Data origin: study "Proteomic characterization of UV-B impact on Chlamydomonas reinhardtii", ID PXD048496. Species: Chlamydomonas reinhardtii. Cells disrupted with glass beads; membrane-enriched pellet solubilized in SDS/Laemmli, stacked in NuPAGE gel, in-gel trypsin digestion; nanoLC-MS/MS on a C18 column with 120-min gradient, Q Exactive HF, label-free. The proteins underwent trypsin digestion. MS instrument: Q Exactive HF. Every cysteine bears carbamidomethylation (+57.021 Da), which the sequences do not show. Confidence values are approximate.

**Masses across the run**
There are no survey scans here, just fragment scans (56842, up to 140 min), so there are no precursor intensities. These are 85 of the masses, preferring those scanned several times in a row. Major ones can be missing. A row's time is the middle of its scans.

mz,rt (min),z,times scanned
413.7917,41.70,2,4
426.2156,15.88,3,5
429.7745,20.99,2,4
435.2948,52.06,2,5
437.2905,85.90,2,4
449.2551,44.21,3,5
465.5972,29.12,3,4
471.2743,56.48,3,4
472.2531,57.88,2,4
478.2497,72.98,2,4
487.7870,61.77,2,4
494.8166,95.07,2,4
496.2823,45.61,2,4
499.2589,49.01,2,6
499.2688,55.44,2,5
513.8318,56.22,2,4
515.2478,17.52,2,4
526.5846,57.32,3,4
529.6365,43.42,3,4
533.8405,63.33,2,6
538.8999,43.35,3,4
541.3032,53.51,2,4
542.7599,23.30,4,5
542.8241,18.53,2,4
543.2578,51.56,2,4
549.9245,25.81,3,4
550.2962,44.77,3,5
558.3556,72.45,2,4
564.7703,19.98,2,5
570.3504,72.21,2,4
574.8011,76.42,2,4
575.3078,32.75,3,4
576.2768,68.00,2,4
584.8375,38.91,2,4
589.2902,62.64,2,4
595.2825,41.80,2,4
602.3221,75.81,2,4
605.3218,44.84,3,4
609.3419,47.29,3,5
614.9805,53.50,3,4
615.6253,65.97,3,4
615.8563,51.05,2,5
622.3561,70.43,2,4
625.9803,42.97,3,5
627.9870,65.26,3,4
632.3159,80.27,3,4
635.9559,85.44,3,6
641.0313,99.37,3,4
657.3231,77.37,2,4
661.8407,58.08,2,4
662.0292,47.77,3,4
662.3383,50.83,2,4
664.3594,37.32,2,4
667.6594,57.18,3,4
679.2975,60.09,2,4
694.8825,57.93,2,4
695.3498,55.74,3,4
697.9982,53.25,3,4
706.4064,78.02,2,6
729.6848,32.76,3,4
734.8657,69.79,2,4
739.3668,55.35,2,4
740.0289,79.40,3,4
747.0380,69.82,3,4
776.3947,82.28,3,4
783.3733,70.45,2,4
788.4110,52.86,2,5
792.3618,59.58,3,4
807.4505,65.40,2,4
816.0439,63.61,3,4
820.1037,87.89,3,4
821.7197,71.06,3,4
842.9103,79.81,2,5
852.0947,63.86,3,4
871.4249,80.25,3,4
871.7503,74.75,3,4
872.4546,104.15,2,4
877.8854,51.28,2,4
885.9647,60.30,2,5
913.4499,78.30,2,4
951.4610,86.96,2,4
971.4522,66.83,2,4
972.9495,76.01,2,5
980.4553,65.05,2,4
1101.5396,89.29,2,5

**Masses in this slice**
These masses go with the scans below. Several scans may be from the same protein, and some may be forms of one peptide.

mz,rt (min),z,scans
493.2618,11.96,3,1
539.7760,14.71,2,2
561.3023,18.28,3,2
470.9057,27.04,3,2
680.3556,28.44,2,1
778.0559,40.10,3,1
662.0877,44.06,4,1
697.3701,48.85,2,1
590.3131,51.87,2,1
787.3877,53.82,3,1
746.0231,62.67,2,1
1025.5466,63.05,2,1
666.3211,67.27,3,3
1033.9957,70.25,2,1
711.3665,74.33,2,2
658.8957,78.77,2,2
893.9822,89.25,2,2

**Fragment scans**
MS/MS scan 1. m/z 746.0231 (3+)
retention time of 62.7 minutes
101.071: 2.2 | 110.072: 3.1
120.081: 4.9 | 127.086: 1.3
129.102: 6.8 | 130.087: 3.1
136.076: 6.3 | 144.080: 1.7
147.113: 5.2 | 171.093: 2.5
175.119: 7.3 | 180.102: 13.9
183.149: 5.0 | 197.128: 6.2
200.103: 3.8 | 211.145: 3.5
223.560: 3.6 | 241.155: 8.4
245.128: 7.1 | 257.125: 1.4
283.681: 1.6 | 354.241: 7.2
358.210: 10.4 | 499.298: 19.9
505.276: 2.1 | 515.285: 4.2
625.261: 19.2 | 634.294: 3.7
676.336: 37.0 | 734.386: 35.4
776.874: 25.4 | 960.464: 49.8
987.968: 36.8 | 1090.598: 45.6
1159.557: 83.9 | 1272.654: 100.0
Explained peaks: 147.113 y1 | 676.336 y5 | 960.464 y7 | 1159.557 y9 | 1272.654 y10 | 987.968 y16++ | 129.102 y1-H2O | 130.087 y1-NH3 | 197.128 b2-CH4SO | 200.103 int(AQ) | 245.128 int(PF) | 257.125 int(QQ) | 358.210 int(PFI) | 101.071 Q immonium | 110.072 H immonium | 120.081 F immonium
Assignment: LM(+15.99)DDDPFIIAQFHCQQLK picked at isotope +1
ID confidence: very likely, 90%

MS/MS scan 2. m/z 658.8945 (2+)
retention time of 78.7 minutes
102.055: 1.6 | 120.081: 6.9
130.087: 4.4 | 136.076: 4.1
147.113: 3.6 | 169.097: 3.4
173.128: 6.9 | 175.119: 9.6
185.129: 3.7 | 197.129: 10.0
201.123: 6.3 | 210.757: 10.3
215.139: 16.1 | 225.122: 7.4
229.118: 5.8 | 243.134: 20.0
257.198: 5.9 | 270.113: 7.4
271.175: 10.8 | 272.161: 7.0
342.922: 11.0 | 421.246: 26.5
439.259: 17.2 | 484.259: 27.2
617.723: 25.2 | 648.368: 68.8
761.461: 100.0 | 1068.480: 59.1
Explained peaks: 147.113 y1 | 648.368 y6 | 761.461 y7 | 243.134 b2 | 130.087 y1-NH3 | 225.122 b2-H2O | 439.259 b4-H2O | 102.055 a1 | 215.139 a2 | 173.128 int(TV-CO) | 201.123 int(TV) | 120.081 F immonium
Assignment: ELLTVLGPSFIK
ID confidence: very likely, 90%

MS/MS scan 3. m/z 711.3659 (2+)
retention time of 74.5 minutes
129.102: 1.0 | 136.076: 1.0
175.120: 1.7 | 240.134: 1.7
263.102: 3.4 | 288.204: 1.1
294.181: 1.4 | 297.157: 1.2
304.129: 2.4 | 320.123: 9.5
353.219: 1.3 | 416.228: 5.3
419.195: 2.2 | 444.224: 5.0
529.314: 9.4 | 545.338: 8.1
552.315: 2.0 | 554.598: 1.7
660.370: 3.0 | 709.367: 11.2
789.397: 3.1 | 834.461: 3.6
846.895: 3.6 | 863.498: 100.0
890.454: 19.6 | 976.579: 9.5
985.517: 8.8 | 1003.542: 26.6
Explained peaks: 175.120 y1 | 288.204 y2 | 545.338 y5 | 660.370 y6 | 789.397 y7 | 890.454 y8 | 1003.542 y9 | 263.102 b2 | 320.123 b3 | 419.195 b4 | 985.517 y9-H2O | 136.076 Y immonium
Assignment: (+27.99)-AYGVLTEDGISLR
ID confidence: very likely, 85%

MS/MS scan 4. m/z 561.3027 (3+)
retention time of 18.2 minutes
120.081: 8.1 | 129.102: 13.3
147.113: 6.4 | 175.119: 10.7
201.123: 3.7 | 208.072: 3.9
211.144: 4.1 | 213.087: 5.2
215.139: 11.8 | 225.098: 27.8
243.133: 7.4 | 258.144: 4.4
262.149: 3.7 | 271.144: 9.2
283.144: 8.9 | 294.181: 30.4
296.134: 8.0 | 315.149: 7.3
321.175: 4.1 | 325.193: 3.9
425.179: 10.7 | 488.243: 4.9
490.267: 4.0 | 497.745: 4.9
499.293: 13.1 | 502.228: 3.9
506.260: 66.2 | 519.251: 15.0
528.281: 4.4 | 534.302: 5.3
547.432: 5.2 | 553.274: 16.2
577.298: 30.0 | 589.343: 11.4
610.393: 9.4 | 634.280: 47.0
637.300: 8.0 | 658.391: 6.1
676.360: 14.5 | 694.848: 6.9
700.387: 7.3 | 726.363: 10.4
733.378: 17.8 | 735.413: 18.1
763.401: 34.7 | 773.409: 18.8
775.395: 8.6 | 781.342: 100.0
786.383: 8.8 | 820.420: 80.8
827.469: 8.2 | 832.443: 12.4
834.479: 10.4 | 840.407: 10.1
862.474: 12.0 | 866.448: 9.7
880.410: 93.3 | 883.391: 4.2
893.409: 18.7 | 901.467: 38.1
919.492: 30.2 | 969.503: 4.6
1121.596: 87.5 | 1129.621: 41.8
Explained peaks: 147.113 y1 | 294.181 y2 | 506.260 y4 | 577.298 y5 | 676.360 y6 | 820.420 y8 | 1129.621 y11 | 225.098 b2 | 296.134 b3 | 425.179 b4 | 553.274 b5 | 763.401 b7 | 862.474 b8 | 919.492 b9 | 129.102 y1-H2O | 488.243 y4-H2O | 901.467 y9-H2O | 735.413 a7 | 834.479 a8 | 258.144 int(SVA) | 120.081 F immonium
Assignment: SHAEKPLVGSVAPDFK
ID confidence: near certain, 99%

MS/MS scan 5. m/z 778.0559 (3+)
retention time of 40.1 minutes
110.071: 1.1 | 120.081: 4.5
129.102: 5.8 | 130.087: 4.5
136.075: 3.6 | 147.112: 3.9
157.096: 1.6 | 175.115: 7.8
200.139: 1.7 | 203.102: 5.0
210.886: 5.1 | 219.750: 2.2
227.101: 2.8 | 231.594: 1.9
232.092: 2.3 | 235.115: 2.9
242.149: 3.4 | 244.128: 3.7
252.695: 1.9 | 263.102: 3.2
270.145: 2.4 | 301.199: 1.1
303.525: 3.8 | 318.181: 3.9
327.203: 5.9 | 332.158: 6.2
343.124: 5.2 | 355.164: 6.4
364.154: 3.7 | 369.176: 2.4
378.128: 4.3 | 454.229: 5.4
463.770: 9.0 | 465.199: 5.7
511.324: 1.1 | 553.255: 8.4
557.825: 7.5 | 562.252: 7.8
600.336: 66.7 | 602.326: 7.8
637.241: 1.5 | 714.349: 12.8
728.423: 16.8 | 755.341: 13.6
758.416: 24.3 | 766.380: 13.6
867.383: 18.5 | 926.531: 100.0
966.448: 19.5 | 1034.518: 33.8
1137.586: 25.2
Explained peaks: 147.112 y1 | 600.336 y5 | 728.423 y6 | 926.531 y8 | 463.770 y8++ | 203.102 b2 | 465.199 b4 | 129.102 y1-H2O | 130.087 y1-NH3 | 332.158 b3-H2O | 227.101 int(PE) | 244.128 int(DK) | 263.102 int(FD) | 327.203 int(PTK) | 355.164 int(PEQ) | 378.128 int(DFD) | 454.229 int(PEQV) | 120.081 F immonium | 136.075 Y immonium
Assignment: TTFDFDKLYAGM(+15.99)PTKPEQVK
ID confidence: very likely, 90%

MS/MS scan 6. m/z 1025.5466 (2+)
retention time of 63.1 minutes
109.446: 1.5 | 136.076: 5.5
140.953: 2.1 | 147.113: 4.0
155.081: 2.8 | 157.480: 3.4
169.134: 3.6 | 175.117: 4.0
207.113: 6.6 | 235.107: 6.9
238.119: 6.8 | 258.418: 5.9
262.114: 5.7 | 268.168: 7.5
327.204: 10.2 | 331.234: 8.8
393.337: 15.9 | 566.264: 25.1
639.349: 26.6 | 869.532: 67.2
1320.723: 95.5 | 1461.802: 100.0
Explained peaks: 147.113 y1 | 331.234 y3 | 869.532 y9 | 1461.802 y15 | 235.107 b2 | 207.113 a2 | 155.081 int(GP) | 268.168 int(PVA) | 136.076 Y immonium
Assignment: AYTGPVAAATYDGPTALVLAK
ID confidence: very likely, 90%

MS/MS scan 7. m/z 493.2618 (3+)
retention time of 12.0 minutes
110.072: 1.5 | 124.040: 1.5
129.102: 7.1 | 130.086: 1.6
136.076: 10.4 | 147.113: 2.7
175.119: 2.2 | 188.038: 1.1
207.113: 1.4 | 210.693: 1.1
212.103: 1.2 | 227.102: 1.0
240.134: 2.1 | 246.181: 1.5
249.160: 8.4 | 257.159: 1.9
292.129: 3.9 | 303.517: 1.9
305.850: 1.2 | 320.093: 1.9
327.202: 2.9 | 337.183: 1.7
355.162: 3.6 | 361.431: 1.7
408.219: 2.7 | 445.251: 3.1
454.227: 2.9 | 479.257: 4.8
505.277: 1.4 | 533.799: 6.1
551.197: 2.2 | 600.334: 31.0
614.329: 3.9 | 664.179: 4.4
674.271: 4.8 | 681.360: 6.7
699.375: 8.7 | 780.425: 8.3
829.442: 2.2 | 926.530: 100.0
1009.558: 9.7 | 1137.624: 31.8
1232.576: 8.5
Compared with scan 5, this peptide measures about 854.38 Da lighter. Recurring here: that scan's y1, y5 and y8.
Explained peaks: 147.113 y1 | 246.181 y2 | 600.334 y5 | 926.530 y8 | 129.102 y1-H2O | 130.086 y1-NH3 | 1009.558 y9-CH4SO | 1137.624 y11-CH4SO | 249.160 a2 | 227.102 int(PE) | 292.129 int(YAG) | 327.202 int(PTK) | 355.162 int(PEQ) | 454.227 int(PEQV) | 681.360 int(PTKPEQ) | 136.076 Y immonium
Assignment: LYAGM(+15.99)PTKPEQVK
ID confidence: very likely, 90%

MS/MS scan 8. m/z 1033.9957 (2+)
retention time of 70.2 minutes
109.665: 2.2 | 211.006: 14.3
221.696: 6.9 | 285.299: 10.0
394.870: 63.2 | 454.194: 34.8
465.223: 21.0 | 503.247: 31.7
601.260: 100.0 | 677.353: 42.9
Explained peaks: 503.247 y5 | 454.194 b4 | 601.260 b5
Assignment: (-17.03)-QIDNFYAVSAASWKPDGSK
ID confidence: toss-up, 60%

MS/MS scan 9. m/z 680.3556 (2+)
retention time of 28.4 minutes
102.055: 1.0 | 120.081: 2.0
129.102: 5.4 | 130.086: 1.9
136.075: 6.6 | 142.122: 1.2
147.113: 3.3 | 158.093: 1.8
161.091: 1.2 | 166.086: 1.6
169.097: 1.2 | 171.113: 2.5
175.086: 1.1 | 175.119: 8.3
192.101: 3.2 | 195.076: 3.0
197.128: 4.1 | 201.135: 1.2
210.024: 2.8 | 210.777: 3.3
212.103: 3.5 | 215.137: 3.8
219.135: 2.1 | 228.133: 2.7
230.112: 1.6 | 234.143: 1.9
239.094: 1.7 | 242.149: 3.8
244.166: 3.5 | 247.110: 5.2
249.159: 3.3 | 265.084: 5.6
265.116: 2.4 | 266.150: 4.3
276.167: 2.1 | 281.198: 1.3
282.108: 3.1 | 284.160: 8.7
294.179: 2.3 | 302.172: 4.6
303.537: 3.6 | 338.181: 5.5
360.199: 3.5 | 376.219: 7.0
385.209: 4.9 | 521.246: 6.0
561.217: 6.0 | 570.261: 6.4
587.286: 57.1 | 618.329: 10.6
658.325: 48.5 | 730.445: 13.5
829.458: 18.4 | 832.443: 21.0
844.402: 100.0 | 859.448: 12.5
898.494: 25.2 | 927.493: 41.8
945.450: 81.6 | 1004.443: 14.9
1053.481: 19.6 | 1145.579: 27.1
Explained peaks: 175.119 y1 | 587.286 y5 | 658.325 y6 | 844.402 y7 | 945.450 y8 | 1145.579 y10 | 215.137 b2 | 302.172 b3 | 158.093 y1-NH3 | 570.261 y5-NH3 | 197.128 b2-H2O | 284.160 b3-H2O | 169.097 int(AP) | 212.103 int(PN)
Assignment: ITSLTWAPNNSR
ID confidence: near certain, 99%

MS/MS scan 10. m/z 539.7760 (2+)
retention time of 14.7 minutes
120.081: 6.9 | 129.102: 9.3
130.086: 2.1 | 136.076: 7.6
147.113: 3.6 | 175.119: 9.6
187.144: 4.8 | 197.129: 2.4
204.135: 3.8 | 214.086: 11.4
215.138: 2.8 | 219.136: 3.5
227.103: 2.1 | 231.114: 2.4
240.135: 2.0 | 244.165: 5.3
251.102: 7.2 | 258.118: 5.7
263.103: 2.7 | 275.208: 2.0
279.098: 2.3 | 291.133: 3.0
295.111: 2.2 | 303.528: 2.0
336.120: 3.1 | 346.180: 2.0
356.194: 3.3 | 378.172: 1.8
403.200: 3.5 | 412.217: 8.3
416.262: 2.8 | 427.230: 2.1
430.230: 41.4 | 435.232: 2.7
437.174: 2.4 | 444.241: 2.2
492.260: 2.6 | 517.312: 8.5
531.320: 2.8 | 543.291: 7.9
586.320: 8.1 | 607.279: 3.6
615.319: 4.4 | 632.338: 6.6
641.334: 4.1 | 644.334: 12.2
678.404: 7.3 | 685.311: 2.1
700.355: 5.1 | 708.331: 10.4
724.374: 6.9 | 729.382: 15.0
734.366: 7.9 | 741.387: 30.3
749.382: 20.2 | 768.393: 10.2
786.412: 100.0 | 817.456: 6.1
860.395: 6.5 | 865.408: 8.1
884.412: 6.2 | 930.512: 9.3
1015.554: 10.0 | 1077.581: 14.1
Explained peaks: 147.113 y1 | 204.135 y2 | 430.230 y4 | 586.320 y6 | 749.382 y7 | 215.138 b2 | 129.102 y1-H2O | 130.086 y1-NH3 | 412.217 y4-H2O | 197.129 b2-H2O | 187.144 a2 | 336.120 int(DYG) | 136.076 Y immonium
Assignment: LTDYGVPEGK
ID confidence: near certain, 99%

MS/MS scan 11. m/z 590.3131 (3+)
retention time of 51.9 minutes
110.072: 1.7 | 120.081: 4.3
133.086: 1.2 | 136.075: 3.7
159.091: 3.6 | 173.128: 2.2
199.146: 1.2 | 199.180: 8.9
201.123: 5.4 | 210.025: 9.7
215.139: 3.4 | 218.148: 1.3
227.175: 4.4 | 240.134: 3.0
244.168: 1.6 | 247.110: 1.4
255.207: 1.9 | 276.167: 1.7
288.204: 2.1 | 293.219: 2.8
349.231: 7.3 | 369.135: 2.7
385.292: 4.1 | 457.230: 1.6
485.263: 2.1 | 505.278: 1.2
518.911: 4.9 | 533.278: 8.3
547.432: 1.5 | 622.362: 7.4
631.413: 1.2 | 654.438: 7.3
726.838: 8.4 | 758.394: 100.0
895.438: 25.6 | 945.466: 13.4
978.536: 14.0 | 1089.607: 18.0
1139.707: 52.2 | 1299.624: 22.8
Explained peaks: 276.167 y2 | 533.278 y4 | 758.394 y6 | 1299.624 y10 | 227.175 b2 | 199.180 a2 | 110.072 H immonium | 120.081 F immonium | 159.091 W immonium
Assignment: LLLEFQEHPQAWTR picked at isotope +1
ID confidence: very likely, 85%

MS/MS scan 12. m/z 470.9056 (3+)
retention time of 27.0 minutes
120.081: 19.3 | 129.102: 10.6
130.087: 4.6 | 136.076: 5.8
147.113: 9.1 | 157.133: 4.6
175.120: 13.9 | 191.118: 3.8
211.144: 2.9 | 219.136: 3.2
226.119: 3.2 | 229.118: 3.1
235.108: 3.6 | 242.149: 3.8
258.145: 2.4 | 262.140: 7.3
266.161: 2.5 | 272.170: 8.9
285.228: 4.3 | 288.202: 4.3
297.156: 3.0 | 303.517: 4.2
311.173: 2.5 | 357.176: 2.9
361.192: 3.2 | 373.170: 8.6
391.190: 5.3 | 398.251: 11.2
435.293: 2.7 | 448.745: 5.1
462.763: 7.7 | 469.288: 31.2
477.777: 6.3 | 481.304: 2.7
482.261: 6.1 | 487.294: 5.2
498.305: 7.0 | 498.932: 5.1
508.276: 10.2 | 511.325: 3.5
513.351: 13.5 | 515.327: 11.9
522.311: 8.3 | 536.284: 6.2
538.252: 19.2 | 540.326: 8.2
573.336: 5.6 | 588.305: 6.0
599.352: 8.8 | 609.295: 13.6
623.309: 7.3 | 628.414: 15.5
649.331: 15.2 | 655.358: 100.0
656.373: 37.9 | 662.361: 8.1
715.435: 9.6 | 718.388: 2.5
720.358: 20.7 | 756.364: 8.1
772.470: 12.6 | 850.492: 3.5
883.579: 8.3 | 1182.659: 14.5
Explained peaks: 147.113 y1 | 262.140 y2 | 538.252 y4 | 609.295 y5 | 756.364 y6 | 398.251 b3 | 469.288 b4 | 540.326 b5 | 655.358 b6 | 129.102 y1-H2O | 130.087 y1-NH3 | 373.170 y3-H2O | 191.118 b3-NH3++ | 522.311 b5-H2O | 242.149 int(IQ) | 120.081 F immonium
Assignment: RIQAADFAFEDK
ID confidence: near certain, 99%

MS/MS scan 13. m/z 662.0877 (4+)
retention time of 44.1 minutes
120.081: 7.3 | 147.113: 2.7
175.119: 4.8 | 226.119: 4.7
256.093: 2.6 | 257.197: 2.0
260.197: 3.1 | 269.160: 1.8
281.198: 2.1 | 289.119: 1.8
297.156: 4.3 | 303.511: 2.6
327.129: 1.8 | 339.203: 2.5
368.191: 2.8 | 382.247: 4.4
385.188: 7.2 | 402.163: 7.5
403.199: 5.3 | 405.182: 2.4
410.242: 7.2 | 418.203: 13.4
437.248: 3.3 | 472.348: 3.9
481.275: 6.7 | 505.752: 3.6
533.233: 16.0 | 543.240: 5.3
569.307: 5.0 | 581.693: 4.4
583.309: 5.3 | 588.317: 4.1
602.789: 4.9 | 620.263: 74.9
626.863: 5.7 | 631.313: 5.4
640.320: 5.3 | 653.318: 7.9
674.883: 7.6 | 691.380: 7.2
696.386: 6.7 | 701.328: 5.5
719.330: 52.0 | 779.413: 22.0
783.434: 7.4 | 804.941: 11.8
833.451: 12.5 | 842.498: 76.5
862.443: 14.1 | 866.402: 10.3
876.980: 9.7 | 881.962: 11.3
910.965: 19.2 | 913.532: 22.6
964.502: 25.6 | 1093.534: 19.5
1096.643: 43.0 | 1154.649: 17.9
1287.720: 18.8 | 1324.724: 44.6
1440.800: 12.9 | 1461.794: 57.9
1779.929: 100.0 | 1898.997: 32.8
Explained peaks: 175.119 y1 | 418.203 y3 | 533.233 y4 | 620.263 y5 | 719.330 y6 | 866.402 y7 | 1096.643 b10 | 1461.794 b13 | 804.941 b14++ | 833.451 b15++ | 1779.929 b17 | 701.328 y6-H2O | 881.962 b17-NH3++ | 120.081 F immonium
Assignment: LVVRPSPFVTHNNFGGGFVSDQDR
ID confidence: very likely, 90%
Looks chimeric with: APGALAPASDLVLK, charge 2, m/z 661.89; its peaks: 147.113 y1 | 226.119 b3 | 260.197 y2 | 297.156 b4 | 410.242 b5 | 472.348 y4 | 481.275 b6 | 842.498 y8 | 913.532 y9

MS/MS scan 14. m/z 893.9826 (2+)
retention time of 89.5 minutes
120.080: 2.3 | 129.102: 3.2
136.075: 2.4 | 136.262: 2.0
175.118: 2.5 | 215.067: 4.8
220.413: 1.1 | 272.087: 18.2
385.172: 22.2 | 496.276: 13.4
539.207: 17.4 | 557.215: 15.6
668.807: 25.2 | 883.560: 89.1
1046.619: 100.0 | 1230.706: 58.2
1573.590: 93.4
Explained peaks: 883.560 y8 | 1046.619 y9 | 215.067 b2 | 272.087 b3 | 385.172 b4 | 557.215 b6 | 129.102 y1-H2O | 539.207 b6-H2O | 496.276 int(PLVAD) | 136.075 Y immonium
Assignment: (+27.99)-EGGLGDLAYPLVADLKK
ID confidence: toss-up, 40%

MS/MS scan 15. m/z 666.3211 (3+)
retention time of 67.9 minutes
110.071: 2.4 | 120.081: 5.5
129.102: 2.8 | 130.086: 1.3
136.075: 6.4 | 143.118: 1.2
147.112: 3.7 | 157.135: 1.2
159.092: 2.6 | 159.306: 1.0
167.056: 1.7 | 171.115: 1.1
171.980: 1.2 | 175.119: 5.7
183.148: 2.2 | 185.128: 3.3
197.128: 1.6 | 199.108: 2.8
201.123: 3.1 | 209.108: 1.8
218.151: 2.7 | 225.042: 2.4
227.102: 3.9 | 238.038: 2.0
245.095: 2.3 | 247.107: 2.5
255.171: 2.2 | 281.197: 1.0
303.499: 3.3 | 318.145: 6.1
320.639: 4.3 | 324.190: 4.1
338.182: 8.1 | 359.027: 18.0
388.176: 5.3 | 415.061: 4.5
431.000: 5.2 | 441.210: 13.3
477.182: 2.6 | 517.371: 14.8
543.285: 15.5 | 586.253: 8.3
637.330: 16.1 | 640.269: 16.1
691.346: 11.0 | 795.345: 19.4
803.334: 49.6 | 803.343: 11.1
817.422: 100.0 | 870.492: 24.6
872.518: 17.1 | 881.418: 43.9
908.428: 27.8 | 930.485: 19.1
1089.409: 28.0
Explained peaks: 175.119 y1 | 338.182 y2 | 637.330 y5 | 881.418 y7 | 441.210 y7++ | 201.123 b2 | 817.422 y7-CH4SO | 110.071 H immonium | 120.081 F immonium | 136.075 Y immonium
Assignment: SIPEFEHYLPM(+15.99)GLEYR
ID confidence: very likely, 90%

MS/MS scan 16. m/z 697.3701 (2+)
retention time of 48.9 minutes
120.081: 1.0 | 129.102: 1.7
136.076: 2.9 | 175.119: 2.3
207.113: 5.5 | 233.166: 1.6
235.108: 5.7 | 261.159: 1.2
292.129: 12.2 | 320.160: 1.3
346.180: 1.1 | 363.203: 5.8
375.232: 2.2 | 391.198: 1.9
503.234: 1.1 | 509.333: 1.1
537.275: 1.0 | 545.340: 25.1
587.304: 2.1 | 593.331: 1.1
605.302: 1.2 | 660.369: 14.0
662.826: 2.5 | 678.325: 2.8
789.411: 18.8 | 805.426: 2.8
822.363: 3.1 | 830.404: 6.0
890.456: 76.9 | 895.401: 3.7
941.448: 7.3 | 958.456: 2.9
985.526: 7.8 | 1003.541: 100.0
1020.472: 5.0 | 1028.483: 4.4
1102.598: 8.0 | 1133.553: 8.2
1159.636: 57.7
Relative to scan 3, the neutral mass is about 27.99 Da lighter. Shared peaks include scan 3's y1, y5, y6, y7, y8 and y9. Shifted by that mass: scan 3's b2 to 235.108, b3 to 292.129, b4 to 391.198.
Explained peaks: 175.119 y1 | 375.232 y3 | 545.340 y5 | 660.369 y6 | 789.411 y7 | 890.456 y8 | 1003.541 y9 | 1159.636 y11 | 235.108 b2 | 292.129 b3 | 391.198 b4 | 985.526 y9-H2O | 207.113 a2 | 363.203 a4 | 320.160 int(YGV) | 136.076 Y immonium
Assignment: AYGVLTEDGISLR
ID confidence: near certain, 99%

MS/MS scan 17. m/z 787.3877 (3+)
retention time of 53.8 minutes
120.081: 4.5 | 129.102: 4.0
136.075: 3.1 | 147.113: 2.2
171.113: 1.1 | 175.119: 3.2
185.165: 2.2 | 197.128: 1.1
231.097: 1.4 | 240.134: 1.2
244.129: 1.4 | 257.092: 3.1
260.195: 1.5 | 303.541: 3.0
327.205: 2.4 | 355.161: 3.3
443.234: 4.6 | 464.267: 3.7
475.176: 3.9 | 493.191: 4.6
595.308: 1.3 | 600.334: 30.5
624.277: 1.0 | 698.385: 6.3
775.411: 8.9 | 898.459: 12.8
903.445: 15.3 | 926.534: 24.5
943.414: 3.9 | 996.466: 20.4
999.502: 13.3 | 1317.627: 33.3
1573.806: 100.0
Explained peaks: 147.113 y1 | 600.334 y5 | 926.534 y8 | 231.097 b2 | 493.191 b4 | 996.466 b8 | 129.102 y1-H2O | 327.205 int(PTK) | 355.161 int(PEQ) | 120.081 F immonium | 136.075 Y immonium
Assignment: (+27.99)-TTFDFDKLYAGM(+15.99)PTKPEQVK
ID confidence: long shot, 35%

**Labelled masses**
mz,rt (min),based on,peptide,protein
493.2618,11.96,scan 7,LYAGM(+15.99)PTKPEQVK,Uncharacterized protein (A8JHV4)
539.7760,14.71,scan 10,LTDYGVPEGK,Phosphofructokinase domain-containing protein (A8IYM0)
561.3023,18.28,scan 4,SHAEKPLVGSVAPDFK,thioredoxin peroxidase
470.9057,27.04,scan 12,RIQAADFAFEDK,"3'(2'),5'-bisphosphate nucleotidase 1 (A0A2K3DHQ7)"
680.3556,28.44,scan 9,ITSLTWAPNNSR,IFT172
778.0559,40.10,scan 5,TTFDFDKLYAGM(+15.99)PTKPEQVK,Uncharacterized protein (A8JHV4)
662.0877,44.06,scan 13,LVVRPSPFVTHNNFGGGFVSDQDR,Phosphofructokinase domain-containing protein (A8IYM0)
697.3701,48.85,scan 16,AYGVLTEDGISLR,thioredoxin peroxidase
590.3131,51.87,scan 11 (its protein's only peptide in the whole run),LLLEFQEHPQAWTR picked at isotope +1,Uncharacterized protein (A8J2W2) (rests on one peptide)
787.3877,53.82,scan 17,(+27.99)-TTFDFDKLYAGM(+15.99)PTKPEQVK (only a guess),"Uncharacterized protein (A8JHV4), if the peptide is right"
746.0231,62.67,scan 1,LM(+15.99)DDDPFIIAQFHCQQLK picked at isotope +1,Tim44-like domain-containing protein (A0A2K3CTI6)
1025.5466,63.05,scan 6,AYTGPVAAATYDGPTALVLAK,Tim44-like domain-containing protein (A0A2K3CTI6)
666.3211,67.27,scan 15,SIPEFEHYLPM(+15.99)GLEYR,Uncharacterized protein (A8JHV4)
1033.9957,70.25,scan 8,(-17.03)-QIDNFYAVSAASWKPDGSK (uncertain),"IFT172, if the peptide is right"
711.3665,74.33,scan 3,(+27.99)-AYGVLTEDGISLR,thioredoxin peroxidase
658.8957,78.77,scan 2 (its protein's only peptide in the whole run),ELLTVLGPSFIK,Protein kinase domain-containing protein (A0A2K3D0E7) (rests on one peptide)
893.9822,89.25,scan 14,(+27.99)-EGGLGDLAYPLVADLKK (only a guess),"thioredoxin peroxidase, if the peptide is right"

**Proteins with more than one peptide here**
- Scans 1 and 6: 2 peptides of Tim44-like domain-containing protein (CHLRE_16g660800v5, A0A2K3CTI6). These scans cover residues 151-171 and 331-348 of its 407 residues.
- Scans 3, 4 and 16: 2 peptides of Peroxiredoxin (thioredoxin peroxidase, Q9FE86). These scans cover residues 39-54 and 152-164 of its 235 residues. Scan 14 may belong here too.
- Scans 5, 7 and 15: 3 peptides of Uncharacterized protein (CHLRE_12g484700v5, A8JHV4). These scans cover residues 25-40 and 86-105 of its 118 residues. Scan 17 may belong here too.
- Scans 10 and 13: 2 peptides of Phosphofructokinase domain-containing protein (CHLRE_12g553250v5, A8IYM0). These scans cover residues 68-91 and 180-189 of its 512 residues.